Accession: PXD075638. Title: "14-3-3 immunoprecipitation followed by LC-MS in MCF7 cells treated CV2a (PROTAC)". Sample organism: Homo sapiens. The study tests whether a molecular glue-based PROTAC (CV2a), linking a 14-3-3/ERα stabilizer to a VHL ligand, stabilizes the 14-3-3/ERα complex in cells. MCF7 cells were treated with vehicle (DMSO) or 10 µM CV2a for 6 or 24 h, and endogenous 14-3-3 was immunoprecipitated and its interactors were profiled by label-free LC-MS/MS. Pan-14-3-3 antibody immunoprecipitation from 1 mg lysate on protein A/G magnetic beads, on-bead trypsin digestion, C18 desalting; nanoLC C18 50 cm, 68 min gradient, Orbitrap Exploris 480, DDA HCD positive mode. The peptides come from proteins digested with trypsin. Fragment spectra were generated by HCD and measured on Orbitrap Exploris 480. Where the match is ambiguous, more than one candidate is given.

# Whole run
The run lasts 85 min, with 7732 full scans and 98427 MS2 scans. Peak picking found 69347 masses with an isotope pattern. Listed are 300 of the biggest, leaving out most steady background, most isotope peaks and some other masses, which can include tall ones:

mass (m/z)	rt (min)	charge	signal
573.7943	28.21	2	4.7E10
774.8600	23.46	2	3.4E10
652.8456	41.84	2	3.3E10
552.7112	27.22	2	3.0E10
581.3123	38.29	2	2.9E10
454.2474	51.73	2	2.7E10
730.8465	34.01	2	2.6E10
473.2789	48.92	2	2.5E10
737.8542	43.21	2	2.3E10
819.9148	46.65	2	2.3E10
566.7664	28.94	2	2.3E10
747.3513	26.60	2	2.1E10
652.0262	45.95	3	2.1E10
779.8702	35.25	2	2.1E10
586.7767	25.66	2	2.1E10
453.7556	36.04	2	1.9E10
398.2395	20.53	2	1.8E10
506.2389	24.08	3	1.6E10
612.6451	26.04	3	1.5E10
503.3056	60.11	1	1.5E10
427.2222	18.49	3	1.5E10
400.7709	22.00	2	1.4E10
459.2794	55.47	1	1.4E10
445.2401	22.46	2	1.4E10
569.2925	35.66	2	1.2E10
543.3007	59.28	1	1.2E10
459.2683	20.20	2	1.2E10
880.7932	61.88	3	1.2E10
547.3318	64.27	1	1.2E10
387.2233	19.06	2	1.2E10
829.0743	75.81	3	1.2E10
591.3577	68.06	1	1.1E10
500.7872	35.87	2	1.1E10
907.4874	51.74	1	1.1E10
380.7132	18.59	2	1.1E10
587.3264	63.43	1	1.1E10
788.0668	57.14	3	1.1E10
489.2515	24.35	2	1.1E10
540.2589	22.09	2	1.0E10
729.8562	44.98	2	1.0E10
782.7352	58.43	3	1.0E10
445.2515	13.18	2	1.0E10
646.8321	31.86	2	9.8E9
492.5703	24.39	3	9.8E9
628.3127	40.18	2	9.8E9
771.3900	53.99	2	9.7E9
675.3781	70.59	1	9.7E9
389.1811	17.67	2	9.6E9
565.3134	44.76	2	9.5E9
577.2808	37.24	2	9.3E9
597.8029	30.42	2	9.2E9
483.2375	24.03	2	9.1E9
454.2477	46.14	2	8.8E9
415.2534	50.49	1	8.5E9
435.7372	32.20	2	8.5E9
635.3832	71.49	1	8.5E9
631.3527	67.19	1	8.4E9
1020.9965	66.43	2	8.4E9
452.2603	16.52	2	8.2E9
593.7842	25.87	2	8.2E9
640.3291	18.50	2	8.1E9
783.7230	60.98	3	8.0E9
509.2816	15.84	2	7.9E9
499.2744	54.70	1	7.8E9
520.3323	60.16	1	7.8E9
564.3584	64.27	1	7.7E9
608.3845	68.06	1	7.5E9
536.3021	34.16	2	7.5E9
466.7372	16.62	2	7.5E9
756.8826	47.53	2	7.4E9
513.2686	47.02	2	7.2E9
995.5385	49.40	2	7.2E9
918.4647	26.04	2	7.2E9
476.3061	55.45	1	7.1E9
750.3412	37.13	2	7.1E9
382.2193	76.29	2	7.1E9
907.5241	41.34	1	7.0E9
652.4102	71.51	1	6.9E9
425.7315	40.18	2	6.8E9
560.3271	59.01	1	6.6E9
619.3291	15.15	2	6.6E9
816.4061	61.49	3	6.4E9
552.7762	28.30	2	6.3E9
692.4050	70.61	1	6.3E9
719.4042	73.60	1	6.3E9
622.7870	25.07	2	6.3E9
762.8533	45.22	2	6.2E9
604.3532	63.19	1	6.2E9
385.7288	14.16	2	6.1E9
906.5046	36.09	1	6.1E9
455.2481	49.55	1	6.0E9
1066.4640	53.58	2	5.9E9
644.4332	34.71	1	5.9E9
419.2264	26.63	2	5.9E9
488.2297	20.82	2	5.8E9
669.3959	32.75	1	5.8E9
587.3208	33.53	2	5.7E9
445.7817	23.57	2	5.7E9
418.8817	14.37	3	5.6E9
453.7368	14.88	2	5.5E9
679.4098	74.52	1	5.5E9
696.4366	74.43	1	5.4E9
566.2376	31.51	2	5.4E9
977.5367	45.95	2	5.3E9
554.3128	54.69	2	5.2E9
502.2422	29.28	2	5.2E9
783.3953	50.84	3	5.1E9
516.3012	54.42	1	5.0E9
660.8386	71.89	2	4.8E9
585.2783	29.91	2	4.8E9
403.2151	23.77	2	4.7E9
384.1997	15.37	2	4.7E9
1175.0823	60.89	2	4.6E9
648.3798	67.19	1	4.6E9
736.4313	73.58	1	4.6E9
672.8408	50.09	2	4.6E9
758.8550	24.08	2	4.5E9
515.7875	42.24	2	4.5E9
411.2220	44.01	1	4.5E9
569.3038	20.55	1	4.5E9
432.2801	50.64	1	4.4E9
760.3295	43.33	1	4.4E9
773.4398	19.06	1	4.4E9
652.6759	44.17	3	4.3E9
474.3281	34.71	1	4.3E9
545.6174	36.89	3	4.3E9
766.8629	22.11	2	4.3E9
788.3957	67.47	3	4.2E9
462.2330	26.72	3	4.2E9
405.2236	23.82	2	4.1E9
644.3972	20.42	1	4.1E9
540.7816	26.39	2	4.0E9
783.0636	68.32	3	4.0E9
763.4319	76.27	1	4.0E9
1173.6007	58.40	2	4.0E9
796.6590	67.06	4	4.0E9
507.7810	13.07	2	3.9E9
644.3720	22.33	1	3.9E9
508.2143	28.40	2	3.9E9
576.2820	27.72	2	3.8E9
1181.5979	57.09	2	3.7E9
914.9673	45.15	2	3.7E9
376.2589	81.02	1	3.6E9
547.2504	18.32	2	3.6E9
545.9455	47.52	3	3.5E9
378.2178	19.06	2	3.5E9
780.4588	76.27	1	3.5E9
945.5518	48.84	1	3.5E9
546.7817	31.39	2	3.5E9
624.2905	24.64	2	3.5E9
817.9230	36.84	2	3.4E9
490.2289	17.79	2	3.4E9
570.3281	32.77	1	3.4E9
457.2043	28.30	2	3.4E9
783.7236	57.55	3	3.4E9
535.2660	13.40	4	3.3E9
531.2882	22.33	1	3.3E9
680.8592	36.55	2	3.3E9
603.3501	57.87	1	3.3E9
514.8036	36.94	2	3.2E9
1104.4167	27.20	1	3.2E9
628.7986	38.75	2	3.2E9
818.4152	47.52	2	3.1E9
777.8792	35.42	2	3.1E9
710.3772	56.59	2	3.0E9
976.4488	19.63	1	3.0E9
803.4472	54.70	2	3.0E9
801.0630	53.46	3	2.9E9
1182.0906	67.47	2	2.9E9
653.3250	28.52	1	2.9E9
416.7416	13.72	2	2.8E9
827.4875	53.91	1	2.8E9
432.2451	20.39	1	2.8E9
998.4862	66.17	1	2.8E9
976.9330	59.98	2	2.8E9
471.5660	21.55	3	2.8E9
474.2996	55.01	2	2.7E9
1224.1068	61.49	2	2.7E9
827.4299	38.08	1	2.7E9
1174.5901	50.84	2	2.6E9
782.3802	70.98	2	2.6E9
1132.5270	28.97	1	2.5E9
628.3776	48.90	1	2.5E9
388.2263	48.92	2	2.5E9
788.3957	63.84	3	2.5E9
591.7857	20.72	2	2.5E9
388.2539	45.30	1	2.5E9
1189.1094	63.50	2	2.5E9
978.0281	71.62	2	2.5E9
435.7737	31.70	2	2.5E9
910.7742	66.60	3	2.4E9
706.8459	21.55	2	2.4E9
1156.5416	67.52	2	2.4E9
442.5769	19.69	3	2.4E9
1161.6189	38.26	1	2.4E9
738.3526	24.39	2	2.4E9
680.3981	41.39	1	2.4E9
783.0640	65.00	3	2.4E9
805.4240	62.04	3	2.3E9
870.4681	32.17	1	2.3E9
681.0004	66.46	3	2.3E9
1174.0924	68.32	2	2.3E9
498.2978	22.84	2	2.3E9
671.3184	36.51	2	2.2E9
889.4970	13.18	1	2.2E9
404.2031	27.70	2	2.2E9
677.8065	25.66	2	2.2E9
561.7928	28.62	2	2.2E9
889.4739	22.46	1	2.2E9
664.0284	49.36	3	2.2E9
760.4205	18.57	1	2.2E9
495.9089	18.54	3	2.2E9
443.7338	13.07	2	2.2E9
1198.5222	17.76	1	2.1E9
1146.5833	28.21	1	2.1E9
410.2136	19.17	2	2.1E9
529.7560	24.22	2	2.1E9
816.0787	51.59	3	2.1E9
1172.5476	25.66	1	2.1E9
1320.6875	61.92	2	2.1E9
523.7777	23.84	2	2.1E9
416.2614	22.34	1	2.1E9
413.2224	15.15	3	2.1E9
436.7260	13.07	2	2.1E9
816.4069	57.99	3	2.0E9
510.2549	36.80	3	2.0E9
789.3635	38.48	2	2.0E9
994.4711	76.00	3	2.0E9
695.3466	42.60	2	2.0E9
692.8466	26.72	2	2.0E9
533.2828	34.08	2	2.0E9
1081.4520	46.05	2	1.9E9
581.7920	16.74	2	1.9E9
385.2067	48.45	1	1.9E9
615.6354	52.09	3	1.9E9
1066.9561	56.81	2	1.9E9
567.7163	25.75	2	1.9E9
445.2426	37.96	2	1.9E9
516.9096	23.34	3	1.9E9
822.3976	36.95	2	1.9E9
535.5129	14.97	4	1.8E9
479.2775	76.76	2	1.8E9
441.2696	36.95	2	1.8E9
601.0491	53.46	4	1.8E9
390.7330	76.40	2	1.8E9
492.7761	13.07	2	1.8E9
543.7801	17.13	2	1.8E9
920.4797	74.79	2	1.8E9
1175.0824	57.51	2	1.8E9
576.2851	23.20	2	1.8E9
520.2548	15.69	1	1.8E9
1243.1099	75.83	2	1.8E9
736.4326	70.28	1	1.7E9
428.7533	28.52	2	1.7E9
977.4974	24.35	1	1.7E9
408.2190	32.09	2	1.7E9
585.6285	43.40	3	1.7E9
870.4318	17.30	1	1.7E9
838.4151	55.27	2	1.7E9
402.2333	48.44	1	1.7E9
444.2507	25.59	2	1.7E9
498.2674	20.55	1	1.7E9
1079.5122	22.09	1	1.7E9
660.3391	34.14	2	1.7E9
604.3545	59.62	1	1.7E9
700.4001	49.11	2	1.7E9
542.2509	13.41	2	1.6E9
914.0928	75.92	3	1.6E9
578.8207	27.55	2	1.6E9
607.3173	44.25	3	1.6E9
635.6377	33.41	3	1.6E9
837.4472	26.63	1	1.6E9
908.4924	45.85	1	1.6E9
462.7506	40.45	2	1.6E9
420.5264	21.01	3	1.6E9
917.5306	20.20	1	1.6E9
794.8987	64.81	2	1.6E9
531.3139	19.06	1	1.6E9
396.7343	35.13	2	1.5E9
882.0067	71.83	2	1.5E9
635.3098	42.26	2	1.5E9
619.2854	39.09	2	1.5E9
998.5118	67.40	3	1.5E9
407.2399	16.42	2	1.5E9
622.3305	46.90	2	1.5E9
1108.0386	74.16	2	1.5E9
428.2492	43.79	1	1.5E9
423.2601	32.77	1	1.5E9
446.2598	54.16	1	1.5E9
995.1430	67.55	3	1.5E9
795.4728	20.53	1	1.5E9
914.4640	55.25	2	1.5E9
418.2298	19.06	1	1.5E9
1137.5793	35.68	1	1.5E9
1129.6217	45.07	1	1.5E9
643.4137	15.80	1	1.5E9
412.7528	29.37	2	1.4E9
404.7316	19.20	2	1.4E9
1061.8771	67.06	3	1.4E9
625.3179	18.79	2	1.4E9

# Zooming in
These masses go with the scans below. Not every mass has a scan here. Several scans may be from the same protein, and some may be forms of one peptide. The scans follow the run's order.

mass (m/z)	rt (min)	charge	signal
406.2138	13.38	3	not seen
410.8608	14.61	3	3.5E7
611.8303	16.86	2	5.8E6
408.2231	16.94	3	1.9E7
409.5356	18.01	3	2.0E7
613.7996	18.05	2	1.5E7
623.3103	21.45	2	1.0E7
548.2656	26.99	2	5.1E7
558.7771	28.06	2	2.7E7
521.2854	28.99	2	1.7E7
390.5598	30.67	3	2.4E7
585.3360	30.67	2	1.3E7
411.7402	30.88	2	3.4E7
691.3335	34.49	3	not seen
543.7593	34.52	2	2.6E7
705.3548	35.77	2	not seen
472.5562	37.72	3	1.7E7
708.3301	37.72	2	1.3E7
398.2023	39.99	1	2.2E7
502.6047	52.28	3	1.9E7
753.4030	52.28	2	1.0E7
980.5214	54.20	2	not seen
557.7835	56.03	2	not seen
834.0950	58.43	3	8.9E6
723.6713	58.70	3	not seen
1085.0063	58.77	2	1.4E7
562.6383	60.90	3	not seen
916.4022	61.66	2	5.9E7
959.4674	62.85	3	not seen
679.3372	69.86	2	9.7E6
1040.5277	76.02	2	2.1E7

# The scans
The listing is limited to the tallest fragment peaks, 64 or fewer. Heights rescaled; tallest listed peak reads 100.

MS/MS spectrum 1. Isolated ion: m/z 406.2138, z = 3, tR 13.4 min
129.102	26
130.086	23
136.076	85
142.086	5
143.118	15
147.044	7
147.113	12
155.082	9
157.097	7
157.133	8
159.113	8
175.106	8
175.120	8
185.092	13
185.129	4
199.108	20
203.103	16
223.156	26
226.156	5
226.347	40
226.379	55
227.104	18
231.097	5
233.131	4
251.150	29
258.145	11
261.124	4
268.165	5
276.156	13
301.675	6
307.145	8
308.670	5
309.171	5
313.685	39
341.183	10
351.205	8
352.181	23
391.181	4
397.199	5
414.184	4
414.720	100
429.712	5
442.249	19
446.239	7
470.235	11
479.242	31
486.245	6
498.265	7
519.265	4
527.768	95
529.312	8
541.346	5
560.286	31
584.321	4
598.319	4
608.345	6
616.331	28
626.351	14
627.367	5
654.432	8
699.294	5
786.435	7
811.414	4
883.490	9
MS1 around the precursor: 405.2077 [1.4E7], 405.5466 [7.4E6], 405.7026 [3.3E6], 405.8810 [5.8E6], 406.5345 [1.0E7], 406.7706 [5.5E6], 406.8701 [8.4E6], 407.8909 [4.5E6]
Annotation: 147.113 y1 | 276.156 y2 | 391.181 y3 | 616.331 y5 | 308.670 y5++ | 786.435 y7 | 883.490 y8 | 442.249 y8++ | 203.103 b2 | 129.102 y1-H2O | 130.086 y1-NH3 | 258.145 y2-H2O | 598.319 y5-H2O | 185.092 b2-H2O | 175.106 a2 | 309.171 y5++ iso1
Likeliest peptide: TTEPGIPKDEK isolated at M+2 - confident

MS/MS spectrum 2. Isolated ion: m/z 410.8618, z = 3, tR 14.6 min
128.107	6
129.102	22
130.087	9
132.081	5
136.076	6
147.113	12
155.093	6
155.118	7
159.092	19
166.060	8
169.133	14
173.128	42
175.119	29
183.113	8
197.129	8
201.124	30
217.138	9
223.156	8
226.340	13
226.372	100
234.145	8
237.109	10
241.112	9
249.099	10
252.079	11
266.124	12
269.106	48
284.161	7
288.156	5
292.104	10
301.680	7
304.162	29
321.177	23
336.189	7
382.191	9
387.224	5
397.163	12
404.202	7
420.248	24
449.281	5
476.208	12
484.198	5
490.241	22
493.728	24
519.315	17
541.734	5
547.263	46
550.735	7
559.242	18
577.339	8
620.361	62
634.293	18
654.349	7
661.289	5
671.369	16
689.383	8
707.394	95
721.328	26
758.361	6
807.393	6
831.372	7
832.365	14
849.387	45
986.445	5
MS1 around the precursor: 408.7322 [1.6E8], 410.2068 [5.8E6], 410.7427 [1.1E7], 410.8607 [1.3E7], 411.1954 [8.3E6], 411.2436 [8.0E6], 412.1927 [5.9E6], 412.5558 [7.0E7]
Annotation: 175.119 y1 | 304.162 y2 | 490.241 y3 | 547.263 y4 | 634.293 y5 | 721.328 y6 | 849.387 y7 | 986.445 y8 | 493.728 y8++ | 559.242 y9++ | 382.191 b3 | 237.109 y3-NH3++ | 831.372 y7-H2O | 832.365 y7-NH3 | 550.735 y9-NH3++ | 217.138 a2 | 397.163 int. MHQ | 484.198 int. MHQS | 159.092 imm W
Likeliest peptide: IMHQSSGWER - confident
Probably mixed in: ISTVVSSK (2+), giving 147.113 y1 | 201.124 b2 | 234.145 y2 | 321.177 y3 | 420.248 y4 | 519.315 y5 | 620.361 y6 | 707.394 y7

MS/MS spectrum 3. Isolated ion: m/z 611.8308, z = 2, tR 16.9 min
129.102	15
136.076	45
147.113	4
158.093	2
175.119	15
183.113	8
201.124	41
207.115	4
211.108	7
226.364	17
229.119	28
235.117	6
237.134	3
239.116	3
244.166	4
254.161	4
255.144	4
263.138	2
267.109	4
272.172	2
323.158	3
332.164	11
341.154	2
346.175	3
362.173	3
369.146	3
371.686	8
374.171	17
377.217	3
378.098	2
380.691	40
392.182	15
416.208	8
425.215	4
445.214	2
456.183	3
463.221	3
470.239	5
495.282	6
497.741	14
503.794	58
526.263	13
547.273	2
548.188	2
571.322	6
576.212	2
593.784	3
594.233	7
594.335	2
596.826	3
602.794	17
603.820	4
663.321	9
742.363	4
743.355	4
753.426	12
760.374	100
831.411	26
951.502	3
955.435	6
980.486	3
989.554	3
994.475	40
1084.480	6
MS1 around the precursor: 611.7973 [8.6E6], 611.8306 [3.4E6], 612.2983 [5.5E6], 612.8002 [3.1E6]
Annotation: 175.119 y1 | 272.172 y2 | 753.426 y7 | 377.217 y7++ | 503.794 y9++ | 470.239 b4 | 158.093 y1-NH3 | 254.161 y2-H2O | 255.144 y2-NH3 | 989.554 y9-NH3 | 495.282 y9-NH3++
Likeliest peptide: SEPRPPISSPR - probable

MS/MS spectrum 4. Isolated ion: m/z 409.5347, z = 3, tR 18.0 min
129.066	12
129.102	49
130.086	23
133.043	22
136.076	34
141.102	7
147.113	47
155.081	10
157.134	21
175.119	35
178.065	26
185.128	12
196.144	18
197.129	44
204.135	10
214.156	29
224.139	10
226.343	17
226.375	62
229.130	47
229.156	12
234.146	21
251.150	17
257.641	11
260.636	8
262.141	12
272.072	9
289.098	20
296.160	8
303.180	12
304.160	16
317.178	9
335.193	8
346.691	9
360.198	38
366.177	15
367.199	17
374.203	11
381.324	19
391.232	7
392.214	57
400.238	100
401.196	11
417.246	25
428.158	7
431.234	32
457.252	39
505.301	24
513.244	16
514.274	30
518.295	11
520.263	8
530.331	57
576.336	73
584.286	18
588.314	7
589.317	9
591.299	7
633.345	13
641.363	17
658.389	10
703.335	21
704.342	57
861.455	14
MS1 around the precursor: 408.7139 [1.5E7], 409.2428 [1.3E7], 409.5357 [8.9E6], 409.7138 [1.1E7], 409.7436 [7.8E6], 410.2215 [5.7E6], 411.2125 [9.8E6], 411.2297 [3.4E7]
Annotation: 175.119 y1 | 303.180 y2 | 360.198 y3 | 457.252 y4 | 229.130 y4++ | 514.274 y5 | 257.641 y5++ | 251.150 b2 | 366.177 b3 | 513.244 b4 | 584.286 b5
Likeliest peptide: LHDFAEGPGQR - confident
Probably mixed in: HRPELIDYGK (3+), giving 147.113 y1 | 204.135 y2 | 367.199 y3 | 520.263 b4 | 633.345 b5 | 861.455 b7

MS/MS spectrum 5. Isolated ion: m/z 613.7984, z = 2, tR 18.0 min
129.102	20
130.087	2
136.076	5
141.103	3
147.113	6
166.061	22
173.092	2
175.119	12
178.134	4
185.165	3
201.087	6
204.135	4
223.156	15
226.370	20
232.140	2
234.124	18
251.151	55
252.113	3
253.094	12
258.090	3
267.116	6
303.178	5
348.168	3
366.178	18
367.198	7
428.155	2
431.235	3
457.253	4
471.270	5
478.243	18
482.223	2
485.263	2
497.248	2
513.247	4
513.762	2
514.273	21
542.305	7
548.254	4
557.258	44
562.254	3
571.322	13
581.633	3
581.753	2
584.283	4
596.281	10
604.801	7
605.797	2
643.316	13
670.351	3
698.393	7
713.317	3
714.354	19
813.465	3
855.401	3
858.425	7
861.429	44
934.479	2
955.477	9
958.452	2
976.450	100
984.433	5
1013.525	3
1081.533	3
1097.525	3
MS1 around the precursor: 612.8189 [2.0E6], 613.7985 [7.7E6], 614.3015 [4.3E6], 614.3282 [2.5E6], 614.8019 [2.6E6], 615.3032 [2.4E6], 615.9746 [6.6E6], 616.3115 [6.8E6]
The same neutral mass as scan 4, at another charge and at about the same time. Shared peaks include that scan's b2, b3, b4, b5, y1, y2, y4 and y5.
Annotation: 175.119 y1 | 303.178 y2 | 457.253 y4 | 514.273 y5 | 643.316 y6 | 714.354 y7 | 861.429 y8 | 976.450 y9 | 557.258 y10++ | 251.151 b2 | 366.178 b3 | 513.247 b4 | 584.283 b5 | 497.248 y5-NH3 | 548.254 y10-H2O++ | 348.168 b3-H2O | 223.156 a2 | 604.801 parent-H2O++ | 173.092 int. AE-CO | 201.087 int. AE | 253.094 int. HD
Likeliest peptide: LHDFAEGPGQR - confident

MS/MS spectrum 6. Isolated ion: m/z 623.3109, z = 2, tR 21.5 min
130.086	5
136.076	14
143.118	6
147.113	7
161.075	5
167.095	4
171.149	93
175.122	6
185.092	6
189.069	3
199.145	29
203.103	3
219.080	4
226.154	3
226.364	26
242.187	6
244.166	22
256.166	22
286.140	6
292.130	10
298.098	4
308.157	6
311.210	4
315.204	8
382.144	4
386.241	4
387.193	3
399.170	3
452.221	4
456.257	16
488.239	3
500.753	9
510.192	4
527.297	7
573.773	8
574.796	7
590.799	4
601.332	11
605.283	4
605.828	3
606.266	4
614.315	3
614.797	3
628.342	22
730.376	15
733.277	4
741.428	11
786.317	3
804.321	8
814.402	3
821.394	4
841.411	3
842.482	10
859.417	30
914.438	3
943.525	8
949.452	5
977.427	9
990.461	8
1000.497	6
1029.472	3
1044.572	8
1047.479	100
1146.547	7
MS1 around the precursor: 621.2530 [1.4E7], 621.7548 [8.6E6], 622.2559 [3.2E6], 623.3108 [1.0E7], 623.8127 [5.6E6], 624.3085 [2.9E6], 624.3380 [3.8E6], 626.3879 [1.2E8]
Annotation: 147.113 y1 | 244.166 y2 | 315.204 y3 | 386.241 y4 | 601.332 y6 | 730.376 y7 | 859.417 y8 | 990.461 y9 | 1047.479 y10 | 1146.547 y11 | 573.773 y11++ | 199.145 b2 | 256.166 b3 | 130.086 y1-NH3 | 226.154 y2-H2O | 841.411 y8-H2O | 1029.472 y10-H2O | 171.149 a2 | 614.797 parent-NH3++ | 161.075 int. GM-CO | 189.069 int. GM
Likeliest peptide: VVGMEESQAAPK - confident

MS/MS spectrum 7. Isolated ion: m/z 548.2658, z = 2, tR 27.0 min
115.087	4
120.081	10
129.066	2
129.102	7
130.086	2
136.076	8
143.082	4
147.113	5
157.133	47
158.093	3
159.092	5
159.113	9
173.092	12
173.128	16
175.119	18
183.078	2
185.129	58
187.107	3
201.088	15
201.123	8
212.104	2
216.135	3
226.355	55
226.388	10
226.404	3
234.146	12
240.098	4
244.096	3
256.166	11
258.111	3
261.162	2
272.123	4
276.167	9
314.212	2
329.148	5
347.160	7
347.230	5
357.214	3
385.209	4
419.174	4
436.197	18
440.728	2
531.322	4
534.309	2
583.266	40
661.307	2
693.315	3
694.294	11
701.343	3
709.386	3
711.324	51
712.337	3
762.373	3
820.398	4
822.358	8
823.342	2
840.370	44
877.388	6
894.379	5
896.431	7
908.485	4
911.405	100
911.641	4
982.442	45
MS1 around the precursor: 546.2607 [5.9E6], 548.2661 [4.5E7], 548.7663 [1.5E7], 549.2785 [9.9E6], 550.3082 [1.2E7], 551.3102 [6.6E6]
Annotation: 175.119 y1 | 276.167 y2 | 436.197 y3 | 583.266 y4 | 711.324 y5 | 840.370 y6 | 911.405 y7 | 982.442 y8 | 185.129 b2 | 256.166 b3 | 385.209 b4 | 158.093 y1-NH3 | 419.174 y3-NH3 | 693.315 y5-H2O | 694.294 y5-NH3 | 347.160 y5-H2O++ | 822.358 y6-H2O | 823.342 y6-NH3 | 894.379 y7-NH3 | 157.133 a2 | 357.214 a4 | 115.087 int. AA-CO | 143.082 int. AA | 173.092 int. AE-CO | 183.078 int. AE-H2O | 201.088 int. AE | 240.098 int. EQ-H2O | 258.111 int. EQ | 272.123 int. AAE | 329.148 int. AEQ | 120.081 imm F
Likeliest peptide: LAAEQFC[Carbamidomethyl]TR - confident

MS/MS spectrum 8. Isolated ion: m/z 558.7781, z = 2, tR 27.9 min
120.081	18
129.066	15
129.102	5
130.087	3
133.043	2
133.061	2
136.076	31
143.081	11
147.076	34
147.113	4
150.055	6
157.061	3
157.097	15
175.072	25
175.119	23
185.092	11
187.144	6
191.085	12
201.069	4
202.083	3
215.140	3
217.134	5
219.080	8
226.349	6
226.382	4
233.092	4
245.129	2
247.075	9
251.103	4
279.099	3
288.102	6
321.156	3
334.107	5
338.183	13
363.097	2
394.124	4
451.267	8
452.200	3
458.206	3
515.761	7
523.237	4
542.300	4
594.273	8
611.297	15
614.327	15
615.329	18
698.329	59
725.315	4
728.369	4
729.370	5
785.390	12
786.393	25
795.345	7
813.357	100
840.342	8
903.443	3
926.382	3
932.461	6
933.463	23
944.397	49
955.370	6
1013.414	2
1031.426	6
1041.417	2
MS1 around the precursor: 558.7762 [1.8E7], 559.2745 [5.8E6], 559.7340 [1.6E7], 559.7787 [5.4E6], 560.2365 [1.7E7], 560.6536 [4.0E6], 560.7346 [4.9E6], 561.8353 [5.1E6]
Annotation: 175.119 y1 | 614.327 y5 | 728.369 y6 | 785.390 y7 | 932.461 y8 | 185.092 b2 | 157.097 a2 | 120.081 imm F
Likeliest peptide: SPFGNPENVR - probable
Probably mixed in: SSMDSC[Carbamidomethyl]LYR (2+), giving 175.072 b2 | 338.183 y2 | 451.267 y3 | 611.297 y4 | 698.329 y5 | 813.357 y6 | 944.397 y7 | 1031.426 y8

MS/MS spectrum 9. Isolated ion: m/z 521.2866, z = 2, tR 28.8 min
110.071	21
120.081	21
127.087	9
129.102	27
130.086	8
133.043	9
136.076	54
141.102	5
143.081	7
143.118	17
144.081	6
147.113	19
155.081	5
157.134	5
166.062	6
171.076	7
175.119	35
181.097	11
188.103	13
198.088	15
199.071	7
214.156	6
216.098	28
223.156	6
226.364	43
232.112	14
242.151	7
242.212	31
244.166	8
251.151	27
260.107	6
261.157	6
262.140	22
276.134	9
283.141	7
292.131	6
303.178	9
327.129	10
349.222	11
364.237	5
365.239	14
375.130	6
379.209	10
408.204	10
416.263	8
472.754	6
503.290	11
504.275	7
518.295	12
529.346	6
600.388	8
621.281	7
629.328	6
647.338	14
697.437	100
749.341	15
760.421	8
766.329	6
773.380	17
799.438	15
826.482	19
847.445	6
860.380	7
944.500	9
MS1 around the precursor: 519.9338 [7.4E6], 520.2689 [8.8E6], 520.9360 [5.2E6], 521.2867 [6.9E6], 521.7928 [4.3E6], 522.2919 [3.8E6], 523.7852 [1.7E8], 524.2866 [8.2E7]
Annotation: 175.119 y1 | 303.178 y2 | 416.263 y3 | 529.346 y4 | 600.388 y5 | 697.437 y6 | 349.222 y6++ | 826.482 y7 | 216.098 b2 | 198.088 b2-H2O | 199.071 b2-NH3 | 327.129 b3-H2O | 188.103 a2
Likeliest peptide: NTEPALLQR - confident

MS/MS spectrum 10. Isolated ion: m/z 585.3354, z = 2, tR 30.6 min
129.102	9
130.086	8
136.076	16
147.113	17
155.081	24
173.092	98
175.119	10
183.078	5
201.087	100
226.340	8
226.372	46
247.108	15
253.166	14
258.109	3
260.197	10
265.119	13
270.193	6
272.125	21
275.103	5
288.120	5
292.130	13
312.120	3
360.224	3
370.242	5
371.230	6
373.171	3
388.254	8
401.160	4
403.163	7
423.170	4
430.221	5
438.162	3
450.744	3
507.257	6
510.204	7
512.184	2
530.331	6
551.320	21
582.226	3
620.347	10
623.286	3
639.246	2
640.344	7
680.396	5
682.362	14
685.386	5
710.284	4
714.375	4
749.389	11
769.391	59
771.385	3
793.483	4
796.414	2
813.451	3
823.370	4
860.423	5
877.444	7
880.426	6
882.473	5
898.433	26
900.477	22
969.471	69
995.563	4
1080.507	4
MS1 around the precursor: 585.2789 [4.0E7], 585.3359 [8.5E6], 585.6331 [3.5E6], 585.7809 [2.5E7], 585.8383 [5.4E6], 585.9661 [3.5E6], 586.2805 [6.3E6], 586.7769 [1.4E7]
Annotation: 175.119 y1 | 530.331 y4 | 900.477 y8 | 450.744 y8++ | 270.193 b2 | 640.344 b6 | 769.391 b7 | 882.473 b8 | 995.563 b9 | 253.166 b2-NH3
Likeliest peptide: LRPSADELLR - confident
Probably mixed in: AEAESMYQIK (2+), giving 147.113 y1 | 201.087 b2 | 260.197 y2 | 272.125 b3 | 388.254 y3 | 551.320 y4 | 682.362 y5 | 898.433 y7 | 969.471 y8

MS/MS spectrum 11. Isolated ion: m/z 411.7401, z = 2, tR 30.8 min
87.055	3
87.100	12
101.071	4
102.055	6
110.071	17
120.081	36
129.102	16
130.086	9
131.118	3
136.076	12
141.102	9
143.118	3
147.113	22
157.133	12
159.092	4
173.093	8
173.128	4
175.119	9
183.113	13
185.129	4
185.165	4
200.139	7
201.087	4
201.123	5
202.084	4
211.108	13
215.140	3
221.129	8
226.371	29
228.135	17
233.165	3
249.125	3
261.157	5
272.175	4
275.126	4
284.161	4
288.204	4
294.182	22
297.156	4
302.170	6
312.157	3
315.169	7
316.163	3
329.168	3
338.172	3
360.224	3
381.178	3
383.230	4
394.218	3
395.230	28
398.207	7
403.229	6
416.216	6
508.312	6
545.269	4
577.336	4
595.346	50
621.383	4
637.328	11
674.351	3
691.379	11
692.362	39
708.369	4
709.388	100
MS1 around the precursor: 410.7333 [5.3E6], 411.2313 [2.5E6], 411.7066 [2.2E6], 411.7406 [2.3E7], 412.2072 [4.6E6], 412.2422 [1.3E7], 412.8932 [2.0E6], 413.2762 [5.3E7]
Annotation: 147.113 y1 | 294.182 y2 | 395.230 y3 | 508.312 y4 | 595.346 y5 | 709.388 y6 | 228.135 b2 | 315.169 b3 | 129.102 y1-H2O | 130.086 y1-NH3 | 577.336 y5-H2O | 691.379 y6-H2O | 692.362 y6-NH3 | 211.108 b2-NH3 | 297.156 b3-H2O | 200.139 a2 | 403.229 parent-NH3++ | 173.128 int. SL-CO | 183.113 int. SL-H2O | 201.123 int. SL | 202.084 int. NS | 215.140 int. LT | 221.129 int. TF-CO | 249.125 int. TF | 284.161 int. SLT-H2O | 302.170 int. SLT | 416.216 int. NSLT | 87.055 imm N | 120.081 imm F
Likeliest peptide: INSLTFK - confident

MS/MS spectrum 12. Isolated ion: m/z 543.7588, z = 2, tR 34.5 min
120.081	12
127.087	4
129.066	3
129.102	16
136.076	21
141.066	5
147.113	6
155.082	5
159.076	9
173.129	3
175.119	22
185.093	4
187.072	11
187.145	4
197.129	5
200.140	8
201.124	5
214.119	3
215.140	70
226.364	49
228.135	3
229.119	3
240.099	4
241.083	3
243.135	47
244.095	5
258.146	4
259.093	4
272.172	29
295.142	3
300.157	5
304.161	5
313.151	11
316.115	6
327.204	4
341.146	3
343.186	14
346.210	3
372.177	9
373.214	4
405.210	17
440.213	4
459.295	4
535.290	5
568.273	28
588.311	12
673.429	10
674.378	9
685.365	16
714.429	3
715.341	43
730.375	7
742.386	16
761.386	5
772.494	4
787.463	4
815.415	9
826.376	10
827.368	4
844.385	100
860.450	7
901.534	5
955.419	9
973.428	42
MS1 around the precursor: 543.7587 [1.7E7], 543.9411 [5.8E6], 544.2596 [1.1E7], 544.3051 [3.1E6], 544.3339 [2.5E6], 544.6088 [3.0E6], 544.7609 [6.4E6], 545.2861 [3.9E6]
Annotation: 175.119 y1 | 304.161 y2 | 405.210 y3 | 568.273 y4 | 715.341 y5 | 844.385 y6 | 973.428 y7 | 243.135 b2 | 372.177 b3 | 826.376 y6-H2O | 955.419 y7-H2O | 215.140 a2 | 241.083 int. EE-H2O | 259.093 int. EE | 120.081 imm F | 136.076 imm Y
Likeliest peptide: LEEFYTER - confident

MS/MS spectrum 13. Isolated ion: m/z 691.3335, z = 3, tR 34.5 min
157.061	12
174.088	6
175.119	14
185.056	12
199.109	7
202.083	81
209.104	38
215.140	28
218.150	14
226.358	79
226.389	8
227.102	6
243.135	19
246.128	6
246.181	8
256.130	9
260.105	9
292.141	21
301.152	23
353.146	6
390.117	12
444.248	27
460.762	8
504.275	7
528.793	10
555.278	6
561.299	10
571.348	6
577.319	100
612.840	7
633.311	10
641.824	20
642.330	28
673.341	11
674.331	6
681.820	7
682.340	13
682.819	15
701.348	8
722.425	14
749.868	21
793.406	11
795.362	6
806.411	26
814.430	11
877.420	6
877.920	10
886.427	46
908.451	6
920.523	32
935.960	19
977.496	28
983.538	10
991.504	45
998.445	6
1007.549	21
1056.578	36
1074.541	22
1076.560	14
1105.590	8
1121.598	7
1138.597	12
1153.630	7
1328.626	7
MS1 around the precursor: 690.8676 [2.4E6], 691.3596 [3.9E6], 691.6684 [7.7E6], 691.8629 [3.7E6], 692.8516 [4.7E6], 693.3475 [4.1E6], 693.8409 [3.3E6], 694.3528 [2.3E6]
Annotation: 218.150 y2 | 444.248 y4 | 701.348 y6 | 814.430 y7 | 977.496 y8 | 1076.560 y9 | 749.868 y13++ | 806.411 y14++ | 886.427 y15++ | 935.960 y16++ | 202.083 b2 | 301.152 b3 | 555.278 y5-NH3 | 877.420 y15-H2O++ | 877.920 y15-NH3++ | 185.056 b2-NH3 | 174.088 a2
Likeliest peptide: SNVC[Carbamidomethyl]INGNHVYLEQPEAK - confident

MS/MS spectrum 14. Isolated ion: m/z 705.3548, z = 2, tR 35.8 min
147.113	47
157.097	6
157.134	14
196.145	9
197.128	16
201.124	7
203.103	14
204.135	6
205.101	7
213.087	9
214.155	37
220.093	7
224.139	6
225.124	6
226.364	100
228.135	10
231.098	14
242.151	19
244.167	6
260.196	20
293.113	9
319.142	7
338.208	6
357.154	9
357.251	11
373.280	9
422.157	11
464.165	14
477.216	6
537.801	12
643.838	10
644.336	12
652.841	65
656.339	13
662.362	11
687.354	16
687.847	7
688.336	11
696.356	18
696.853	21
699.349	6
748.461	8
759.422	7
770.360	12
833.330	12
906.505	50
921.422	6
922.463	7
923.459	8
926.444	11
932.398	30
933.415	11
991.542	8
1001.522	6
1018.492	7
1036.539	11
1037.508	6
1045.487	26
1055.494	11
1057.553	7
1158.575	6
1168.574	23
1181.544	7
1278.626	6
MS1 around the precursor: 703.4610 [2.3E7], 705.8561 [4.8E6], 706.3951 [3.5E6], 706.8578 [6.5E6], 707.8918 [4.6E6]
Annotation: 220.093 y2 | 357.154 y3 | 770.360 y6 | 926.444 y8 | 1055.494 y9 | 1168.574 y10 | 242.151 b2 | 224.139 b2-H2O | 225.124 b2-NH3 | 338.208 b3-NH3 | 759.422 b7-H2O | 923.459 b8-NH3 | 1036.539 b9-NH3 | 214.155 a2 | 696.356 parent-H2O++ | 696.853 parent-NH3++
Likeliest peptide: QILEGVHYLHSN - probable

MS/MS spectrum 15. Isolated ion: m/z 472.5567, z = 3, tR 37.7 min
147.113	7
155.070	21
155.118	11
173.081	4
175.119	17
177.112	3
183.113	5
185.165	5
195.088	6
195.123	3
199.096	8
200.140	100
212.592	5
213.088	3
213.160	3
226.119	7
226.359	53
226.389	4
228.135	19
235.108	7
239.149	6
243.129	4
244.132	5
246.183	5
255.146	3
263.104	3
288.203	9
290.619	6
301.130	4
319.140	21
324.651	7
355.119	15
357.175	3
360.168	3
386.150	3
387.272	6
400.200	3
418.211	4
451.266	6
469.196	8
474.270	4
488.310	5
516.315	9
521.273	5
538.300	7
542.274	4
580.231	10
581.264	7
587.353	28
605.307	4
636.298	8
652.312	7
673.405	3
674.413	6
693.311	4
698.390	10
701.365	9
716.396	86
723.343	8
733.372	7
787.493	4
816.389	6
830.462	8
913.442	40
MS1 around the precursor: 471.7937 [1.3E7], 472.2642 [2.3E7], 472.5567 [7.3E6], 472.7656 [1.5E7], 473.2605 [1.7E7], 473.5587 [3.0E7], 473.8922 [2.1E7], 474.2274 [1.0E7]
Annotation: 319.140 y2 | 418.211 y3 | 581.264 y4 | 652.312 y5 | 723.343 y6 | 195.088 b2 | 355.119 b3 | 580.231 b5 | 290.619 b5++ | 693.311 b6 | 301.130 y2-H2O | 400.200 y3-H2O
Likeliest peptide: GHC[Carbamidomethyl]PQLAAYVHY - probable

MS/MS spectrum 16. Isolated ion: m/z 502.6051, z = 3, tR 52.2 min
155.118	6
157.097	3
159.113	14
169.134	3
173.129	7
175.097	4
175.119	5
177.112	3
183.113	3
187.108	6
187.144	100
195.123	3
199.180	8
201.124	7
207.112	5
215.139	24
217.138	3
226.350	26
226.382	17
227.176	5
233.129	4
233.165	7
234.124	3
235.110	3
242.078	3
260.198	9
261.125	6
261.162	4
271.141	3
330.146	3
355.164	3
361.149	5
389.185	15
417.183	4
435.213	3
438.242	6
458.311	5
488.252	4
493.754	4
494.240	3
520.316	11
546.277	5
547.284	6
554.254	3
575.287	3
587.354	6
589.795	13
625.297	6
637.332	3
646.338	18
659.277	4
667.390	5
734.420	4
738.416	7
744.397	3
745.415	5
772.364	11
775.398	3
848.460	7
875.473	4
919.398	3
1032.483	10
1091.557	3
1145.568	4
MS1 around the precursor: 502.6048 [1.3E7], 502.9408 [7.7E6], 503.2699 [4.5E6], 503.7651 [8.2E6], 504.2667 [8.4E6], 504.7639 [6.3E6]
Annotation: 260.198 y2 | 520.316 y4 | 667.390 y5 | 738.416 y6 | 875.473 y7 | 438.242 y7++ | 1091.557 y9 | 546.277 y9++ | 589.795 y10++ | 646.338 y11++ | 215.139 b2 | 493.754 b9++ | 637.332 y11-H2O++ | 187.144 a2 | 173.129 int. LS-CO | 183.113 int. LS-H2O | 199.180 int. LL-CO | 201.124 int. LS | 227.176 int. LL | 233.129 int. PY-CO | 261.125 int. PY
Likeliest peptide: TLLSTDHAFPYIK - confident

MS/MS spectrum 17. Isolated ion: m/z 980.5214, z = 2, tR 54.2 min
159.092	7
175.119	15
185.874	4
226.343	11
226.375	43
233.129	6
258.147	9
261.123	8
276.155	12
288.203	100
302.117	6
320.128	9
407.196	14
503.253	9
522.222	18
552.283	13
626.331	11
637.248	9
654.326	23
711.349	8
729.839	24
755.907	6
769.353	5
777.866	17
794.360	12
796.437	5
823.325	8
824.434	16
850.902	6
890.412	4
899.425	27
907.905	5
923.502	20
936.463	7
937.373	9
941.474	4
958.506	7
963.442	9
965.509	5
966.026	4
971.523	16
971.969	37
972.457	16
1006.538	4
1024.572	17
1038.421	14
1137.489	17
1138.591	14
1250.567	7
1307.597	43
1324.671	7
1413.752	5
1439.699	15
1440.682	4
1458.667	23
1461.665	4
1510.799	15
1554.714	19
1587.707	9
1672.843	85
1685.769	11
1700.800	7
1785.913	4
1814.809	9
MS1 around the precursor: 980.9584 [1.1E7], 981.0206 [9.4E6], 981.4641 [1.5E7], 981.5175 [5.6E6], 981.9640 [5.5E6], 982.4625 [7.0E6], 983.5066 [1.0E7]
Annotation: 175.119 y1 | 288.203 y2 | 1024.572 y10 | 320.128 b3 | 936.463 b8 | 1413.752 b13 | 1672.843 b16 | 1785.913 b17 | 1510.799 y14-NH3 | 755.907 y14-NH3++ | 302.117 b3-H2O | 971.523 parent-H2O++
Likeliest peptide: SMTLPSYRPAPLVSGDLR - probable

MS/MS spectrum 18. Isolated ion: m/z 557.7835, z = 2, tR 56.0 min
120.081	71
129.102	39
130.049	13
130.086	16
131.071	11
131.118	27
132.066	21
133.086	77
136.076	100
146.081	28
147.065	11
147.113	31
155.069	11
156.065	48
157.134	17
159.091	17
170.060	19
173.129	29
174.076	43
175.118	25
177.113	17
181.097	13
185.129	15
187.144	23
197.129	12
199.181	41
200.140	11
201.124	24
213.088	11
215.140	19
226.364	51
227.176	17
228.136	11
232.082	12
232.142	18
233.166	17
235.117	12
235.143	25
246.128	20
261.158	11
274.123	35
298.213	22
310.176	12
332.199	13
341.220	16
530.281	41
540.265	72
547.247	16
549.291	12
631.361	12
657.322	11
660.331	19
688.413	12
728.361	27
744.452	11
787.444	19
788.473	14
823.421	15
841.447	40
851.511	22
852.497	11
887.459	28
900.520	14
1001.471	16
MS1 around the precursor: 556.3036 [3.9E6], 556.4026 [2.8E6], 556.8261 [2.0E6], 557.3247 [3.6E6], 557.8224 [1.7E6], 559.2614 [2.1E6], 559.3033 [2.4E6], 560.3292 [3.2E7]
Annotation: 147.113 y1 | 310.176 y2 | 657.322 y5 | 728.361 y6 | 841.447 y7 | 1001.471 y8 | 274.123 b2 | 129.102 y1-H2O | 130.086 y1-NH3 | 246.128 a2 | 120.081 imm F | 136.076 imm Y
Likeliest peptide: LC[Carbamidomethyl]LAAFEYK - confident

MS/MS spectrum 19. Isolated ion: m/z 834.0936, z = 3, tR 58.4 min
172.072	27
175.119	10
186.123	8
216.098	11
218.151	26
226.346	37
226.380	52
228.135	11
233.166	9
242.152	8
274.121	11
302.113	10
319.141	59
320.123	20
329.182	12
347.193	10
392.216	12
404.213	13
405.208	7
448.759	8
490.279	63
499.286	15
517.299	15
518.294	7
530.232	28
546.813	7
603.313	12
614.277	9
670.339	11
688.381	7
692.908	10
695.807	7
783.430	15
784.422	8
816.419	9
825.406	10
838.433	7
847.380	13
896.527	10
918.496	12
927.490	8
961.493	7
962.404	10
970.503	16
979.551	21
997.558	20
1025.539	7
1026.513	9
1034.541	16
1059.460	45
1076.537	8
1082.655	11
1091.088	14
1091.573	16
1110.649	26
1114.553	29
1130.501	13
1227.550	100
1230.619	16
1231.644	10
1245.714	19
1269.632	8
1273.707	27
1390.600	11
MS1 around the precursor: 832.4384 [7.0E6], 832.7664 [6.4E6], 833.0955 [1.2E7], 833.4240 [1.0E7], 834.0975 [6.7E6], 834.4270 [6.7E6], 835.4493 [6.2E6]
Annotation: 175.119 y1 | 603.313 y5 | 847.380 y7 | 962.404 y8 | 1059.460 y9 | 530.232 y9++ | 1130.501 y10 | 1227.550 y11 | 614.277 y11++ | 1390.600 y12 | 695.807 y12++ | 670.339 b6 | 783.430 b7 | 392.216 b7++ | 896.527 b8 | 448.759 b8++ | 997.558 b9 | 499.286 b9++ | 1110.649 b10 | 1273.707 b11 | 979.551 b9-H2O | 490.279 b9-H2O++ | 546.813 b10-H2O++ | 1082.655 a10 | 1245.714 a11
Likeliest peptide: [Gln->pyro-Glu]-QHRPPALLTLYPAPDEDEAVER - probable

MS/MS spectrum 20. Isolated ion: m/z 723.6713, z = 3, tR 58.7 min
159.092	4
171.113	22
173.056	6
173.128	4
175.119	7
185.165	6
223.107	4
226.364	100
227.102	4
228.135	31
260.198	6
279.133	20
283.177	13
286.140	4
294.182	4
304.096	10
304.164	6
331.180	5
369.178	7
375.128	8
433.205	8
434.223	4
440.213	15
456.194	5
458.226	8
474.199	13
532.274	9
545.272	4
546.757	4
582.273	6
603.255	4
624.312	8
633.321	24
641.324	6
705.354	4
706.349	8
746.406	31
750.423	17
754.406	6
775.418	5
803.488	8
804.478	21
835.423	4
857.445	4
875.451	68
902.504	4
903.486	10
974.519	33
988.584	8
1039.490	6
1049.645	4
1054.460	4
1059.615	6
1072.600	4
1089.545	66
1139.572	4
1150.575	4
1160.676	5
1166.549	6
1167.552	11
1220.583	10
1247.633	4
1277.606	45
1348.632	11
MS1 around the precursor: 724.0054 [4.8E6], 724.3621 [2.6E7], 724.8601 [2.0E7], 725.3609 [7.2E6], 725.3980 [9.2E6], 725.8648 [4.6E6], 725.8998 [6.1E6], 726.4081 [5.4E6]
Annotation: 260.198 y2 | 750.423 y6 | 1039.490 y8 | 641.324 b6 | 754.406 b7 | 185.165 a2
Likeliest peptide: VLQQGDISEC[Carbamidomethyl]C[Carbamidomethyl]EPYMVLK - probable
Probably mixed in: VAGMDVELTVEER (2+), giving 171.113 b2 | 175.119 y1 | 228.135 b3 | 304.164 y2 | 433.205 y3 | 474.199 b5 | 532.274 y4 | 633.321 y5 | 746.406 y6 | 974.519 y8 | 1089.545 y9 | 1220.583 y10 | 1277.606 y11 | 1348.632 y12

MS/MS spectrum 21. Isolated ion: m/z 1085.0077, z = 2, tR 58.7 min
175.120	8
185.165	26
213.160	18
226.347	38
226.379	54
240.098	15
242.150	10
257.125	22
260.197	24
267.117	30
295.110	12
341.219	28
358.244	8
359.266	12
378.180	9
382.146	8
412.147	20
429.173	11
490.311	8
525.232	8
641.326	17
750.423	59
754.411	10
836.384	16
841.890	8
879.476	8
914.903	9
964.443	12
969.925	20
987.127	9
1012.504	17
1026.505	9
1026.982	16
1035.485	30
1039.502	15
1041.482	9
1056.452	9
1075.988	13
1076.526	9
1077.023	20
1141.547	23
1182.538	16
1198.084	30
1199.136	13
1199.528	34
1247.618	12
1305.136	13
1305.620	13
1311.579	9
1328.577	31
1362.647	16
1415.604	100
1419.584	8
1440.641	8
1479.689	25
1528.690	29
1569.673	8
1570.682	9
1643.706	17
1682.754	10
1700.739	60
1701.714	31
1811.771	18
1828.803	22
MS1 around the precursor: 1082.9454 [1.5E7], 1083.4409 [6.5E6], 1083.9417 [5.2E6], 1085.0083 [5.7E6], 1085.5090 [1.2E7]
The same neutral mass as scan 20, at another charge and at about the same time. Recurring here: scan 20's b6, b7, y2, y6 and y8.
Annotation: 260.197 y2 | 359.266 y3 | 490.311 y4 | 750.423 y6 | 1039.502 y8 | 1199.528 y9 | 1328.577 y10 | 1415.604 y11 | 1528.690 y12 | 1643.706 y13 | 1700.739 y14 | 1828.803 y15 | 914.903 y15++ | 213.160 b2 | 341.219 b3 | 641.326 b6 | 754.411 b7 | 1419.584 b12 | 1811.771 y15-NH3 | 969.925 y16-H2O++ | 185.165 a2 | 242.150 int. LQ | 257.125 int. QQ | 267.117 int. YM-CO | 295.110 int. YM | 429.173 int. QQGD
Likeliest peptide: VLQQGDISEC[Carbamidomethyl]C[Carbamidomethyl]EPYMVLK - confident

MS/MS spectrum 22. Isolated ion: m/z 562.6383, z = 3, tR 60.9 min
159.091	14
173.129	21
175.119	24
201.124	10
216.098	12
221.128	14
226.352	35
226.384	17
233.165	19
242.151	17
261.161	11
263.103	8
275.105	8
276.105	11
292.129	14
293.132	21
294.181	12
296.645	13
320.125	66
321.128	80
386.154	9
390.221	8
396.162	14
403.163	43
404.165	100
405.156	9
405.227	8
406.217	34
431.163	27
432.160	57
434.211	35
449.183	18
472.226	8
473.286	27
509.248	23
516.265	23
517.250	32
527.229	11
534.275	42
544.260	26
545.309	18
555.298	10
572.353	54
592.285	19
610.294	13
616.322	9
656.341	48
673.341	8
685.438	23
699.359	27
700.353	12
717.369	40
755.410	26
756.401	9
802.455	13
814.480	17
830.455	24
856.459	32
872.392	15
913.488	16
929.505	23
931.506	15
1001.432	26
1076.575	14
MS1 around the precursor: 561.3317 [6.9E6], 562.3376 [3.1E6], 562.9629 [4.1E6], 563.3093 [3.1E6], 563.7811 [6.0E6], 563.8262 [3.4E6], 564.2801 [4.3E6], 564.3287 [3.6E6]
Annotation: 294.181 y2 | 221.128 y3++ | 555.298 y4 | 656.341 y5 | 755.410 y6 | 856.459 y7 | 292.129 b3 | 616.322 b6 | 717.369 b7 | 830.455 b8 | 931.506 b9 | 699.359 b7-H2O | 913.488 b9-H2O | 802.455 a8
Likeliest peptide: SGFRPATLTVTNFFK - confident

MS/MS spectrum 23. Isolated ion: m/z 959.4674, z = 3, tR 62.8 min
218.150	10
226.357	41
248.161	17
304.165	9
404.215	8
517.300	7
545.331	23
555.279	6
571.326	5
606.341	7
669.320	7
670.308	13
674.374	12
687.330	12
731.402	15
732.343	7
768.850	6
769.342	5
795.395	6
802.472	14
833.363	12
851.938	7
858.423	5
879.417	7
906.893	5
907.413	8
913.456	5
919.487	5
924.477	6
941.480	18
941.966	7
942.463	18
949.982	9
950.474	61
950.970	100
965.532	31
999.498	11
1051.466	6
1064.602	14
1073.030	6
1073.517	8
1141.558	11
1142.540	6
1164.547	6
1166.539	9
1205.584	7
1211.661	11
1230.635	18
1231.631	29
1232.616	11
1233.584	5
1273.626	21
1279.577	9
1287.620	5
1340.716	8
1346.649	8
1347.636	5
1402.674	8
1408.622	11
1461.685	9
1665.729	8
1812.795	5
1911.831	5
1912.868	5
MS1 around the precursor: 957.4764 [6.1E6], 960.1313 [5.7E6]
Annotation: 248.161 y2 | 545.331 y5 | 674.374 y6 | 802.472 y7 | 965.532 y8 | 1064.602 y9 | 1211.661 y10 | 606.341 y10++ | 1340.716 y11 | 913.456 y15++ | 999.498 y17++ | 1073.030 y18++ | 1141.558 y19++ | 1205.584 y21++ | 304.165 b3 | 732.343 b7 | 879.417 b8 | 1051.466 b10 | 1164.547 b11 | 1279.577 b12 | 1408.622 b13 | 768.850 b14++ | 1665.729 b15 | 833.363 b15++ | 1812.795 b16 | 906.893 b16++ | 1911.831 b17 | 1166.539 b20++
Likeliest peptide: VGFYGAHFGDLDEQEFVYKEPSITK - confident

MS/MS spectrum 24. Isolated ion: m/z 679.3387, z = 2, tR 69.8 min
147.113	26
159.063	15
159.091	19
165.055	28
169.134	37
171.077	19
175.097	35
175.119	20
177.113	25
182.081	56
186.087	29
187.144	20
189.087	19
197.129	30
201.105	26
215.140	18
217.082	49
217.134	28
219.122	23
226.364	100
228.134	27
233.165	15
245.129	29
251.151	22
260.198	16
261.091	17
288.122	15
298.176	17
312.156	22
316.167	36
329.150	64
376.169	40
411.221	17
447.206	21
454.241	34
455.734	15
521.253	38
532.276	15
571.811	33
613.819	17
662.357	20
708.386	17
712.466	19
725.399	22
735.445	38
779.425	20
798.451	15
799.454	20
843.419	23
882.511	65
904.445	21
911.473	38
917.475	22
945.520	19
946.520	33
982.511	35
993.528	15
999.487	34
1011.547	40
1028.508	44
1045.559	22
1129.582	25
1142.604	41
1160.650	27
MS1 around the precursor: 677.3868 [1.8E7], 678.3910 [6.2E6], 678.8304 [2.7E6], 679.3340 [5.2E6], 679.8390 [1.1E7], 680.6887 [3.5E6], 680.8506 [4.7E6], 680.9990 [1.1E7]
Annotation: 454.241 y4 | 725.399 y7 | 911.473 y8 | 982.511 y9 | 1129.582 y10 | 613.819 y11++ | 376.169 b3 | 447.206 b4 | 904.445 b8 | 521.253 b9++ | 186.087 y2-H2O | 201.105 a2 | 159.091 imm W
Likeliest peptide: MPFAWTAVHLAN - confident

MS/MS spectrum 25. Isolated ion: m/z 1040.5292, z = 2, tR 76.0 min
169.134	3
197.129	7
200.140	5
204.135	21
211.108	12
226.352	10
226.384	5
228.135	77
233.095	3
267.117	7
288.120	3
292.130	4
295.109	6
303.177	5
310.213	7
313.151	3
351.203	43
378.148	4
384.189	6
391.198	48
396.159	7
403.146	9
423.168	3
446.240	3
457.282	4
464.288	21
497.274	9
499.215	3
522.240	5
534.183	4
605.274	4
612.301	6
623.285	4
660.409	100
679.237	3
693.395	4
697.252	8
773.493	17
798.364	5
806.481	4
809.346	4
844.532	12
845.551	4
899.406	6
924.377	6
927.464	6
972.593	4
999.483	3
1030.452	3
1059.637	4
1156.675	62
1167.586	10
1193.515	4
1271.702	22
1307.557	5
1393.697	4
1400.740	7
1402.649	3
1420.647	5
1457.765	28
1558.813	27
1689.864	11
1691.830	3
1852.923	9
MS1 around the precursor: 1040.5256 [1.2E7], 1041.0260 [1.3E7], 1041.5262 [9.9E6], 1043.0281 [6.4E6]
Annotation: 204.135 y2 | 351.203 y3 | 464.288 y4 | 660.409 y6 | 773.493 y7 | 844.532 y8 | 972.593 y9 | 1156.675 y11 | 1271.702 y12 | 1400.740 y13 | 1457.765 y14 | 1558.813 y15 | 1689.864 y16 | 1852.923 y17 | 228.135 b2 | 391.198 b3 | 522.240 b4 | 623.285 b5 | 809.346 b7 | 924.377 b8 | 1307.557 b12 | 1420.647 b13 | 211.108 b2-NH3 | 605.274 b5-H2O | 200.140 a2 | 169.134 int. PV-CO | 197.129 int. PV | 233.095 int. MT | 288.120 int. TGE | 292.130 int. QY | 310.213 int. LPV | 313.151 int. PSQ | 378.148 int. YMT-H2O | 384.189 int. PSQA | 396.159 int. YMT | 403.146 int. TGED | 423.168 int. QYM | 457.282 int. PVIF | 497.274 int. PSQAL
Likeliest peptide: VQYMTGEDPSQALPVIFGK - confident

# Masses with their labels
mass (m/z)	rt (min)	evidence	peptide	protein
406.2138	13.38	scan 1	TTEPGIPKDEK isolated at M+2	DOCK6
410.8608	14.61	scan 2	IMHQSSGWER	DOCK6
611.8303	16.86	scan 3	SEPRPPISSPR	RAB11FIP1
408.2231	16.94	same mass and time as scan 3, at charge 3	SEPRPPISSPR	RAB11FIP1
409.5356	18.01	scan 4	LHDFAEGPGQR	DOCK6
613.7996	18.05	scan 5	LHDFAEGPGQR	DOCK6
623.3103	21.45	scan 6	VVGMEESQAAPK	SSH3
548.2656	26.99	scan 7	LAAEQFC[Carbamidomethyl]TR	DOCK6
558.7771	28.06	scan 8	SPFGNPENVR	DOCK6
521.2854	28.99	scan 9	NTEPALLQR	DOCK6
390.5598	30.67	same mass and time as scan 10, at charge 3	LRPSADELLR	MAP3K2
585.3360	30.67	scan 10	LRPSADELLR	MAP3K2
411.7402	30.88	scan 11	INSLTFK	DOCK6
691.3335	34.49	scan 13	SNVC[Carbamidomethyl]INGNHVYLEQPEAK	RAB11FIP1
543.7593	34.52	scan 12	LEEFYTER	DOCK6
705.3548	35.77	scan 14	QILEGVHYLHSN	MAP3K2
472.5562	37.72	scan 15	GHC[Carbamidomethyl]PQLAAYVHY	DOCK6
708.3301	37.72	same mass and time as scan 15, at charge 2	GHC[Carbamidomethyl]PQLAAYVHY	DOCK6
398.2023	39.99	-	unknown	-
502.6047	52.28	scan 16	TLLSTDHAFPYIK	DOCK6
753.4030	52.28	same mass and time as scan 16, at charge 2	TLLSTDHAFPYIK	DOCK6
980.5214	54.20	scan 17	SMTLPSYRPAPLVSGDLR	RAB11FIP1
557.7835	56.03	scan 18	LC[Carbamidomethyl]LAAFEYK	DOCK6
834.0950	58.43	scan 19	[Gln->pyro-Glu]-QHRPPALLTLYPAPDEDEAVER	DOCK6
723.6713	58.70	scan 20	VLQQGDISEC[Carbamidomethyl]C[Carbamidomethyl]EPYMVLK	DOCK6
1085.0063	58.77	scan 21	VLQQGDISEC[Carbamidomethyl]C[Carbamidomethyl]EPYMVLK	DOCK6
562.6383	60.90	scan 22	SGFRPATLTVTNFFK	DOCK6
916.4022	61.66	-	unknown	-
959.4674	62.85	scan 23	VGFYGAHFGDLDEQEFVYKEPSITK	DOCK6
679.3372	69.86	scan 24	MPFAWTAVHLAN	DOCK6
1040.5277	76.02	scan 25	VQYMTGEDPSQALPVIFGK	DOCK6

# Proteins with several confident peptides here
- Scans 1, 2, 4, 5, 7, 8, 9, 11, 12, 15, 16, 18, 19, 20, 21, 22, 23, 24 and 25: 17 peptides of Dedicator of cytokinesis protein 6 (DOCK6, Q96HP0). These scans cover residues 94-104, 225-246, 345-362, 378-386, 392-403, 447-461, 574-592, 827-838, 1179-1189, 1263-1271, 1290-1298, 1306-1312, 1343-1352, 1737-1746, 1754-1778, 1786-1793 and 1874-1886 of its 2047 residues.
- Scans 3, 13 and 17: 3 peptides of Rab11 family-interacting protein 1 (RAB11FIP1, Q6WKZ4). These scans cover residues 315-332, 392-409 and 521-531 of its 1283 residues.
- Scans 10 and 14: 2 peptides of Mitogen-activated protein kinase kinase kinase 2 (MAP3K2, Q9Y2U5). These scans cover residues 466-477 and 603-612 of its 619 residues.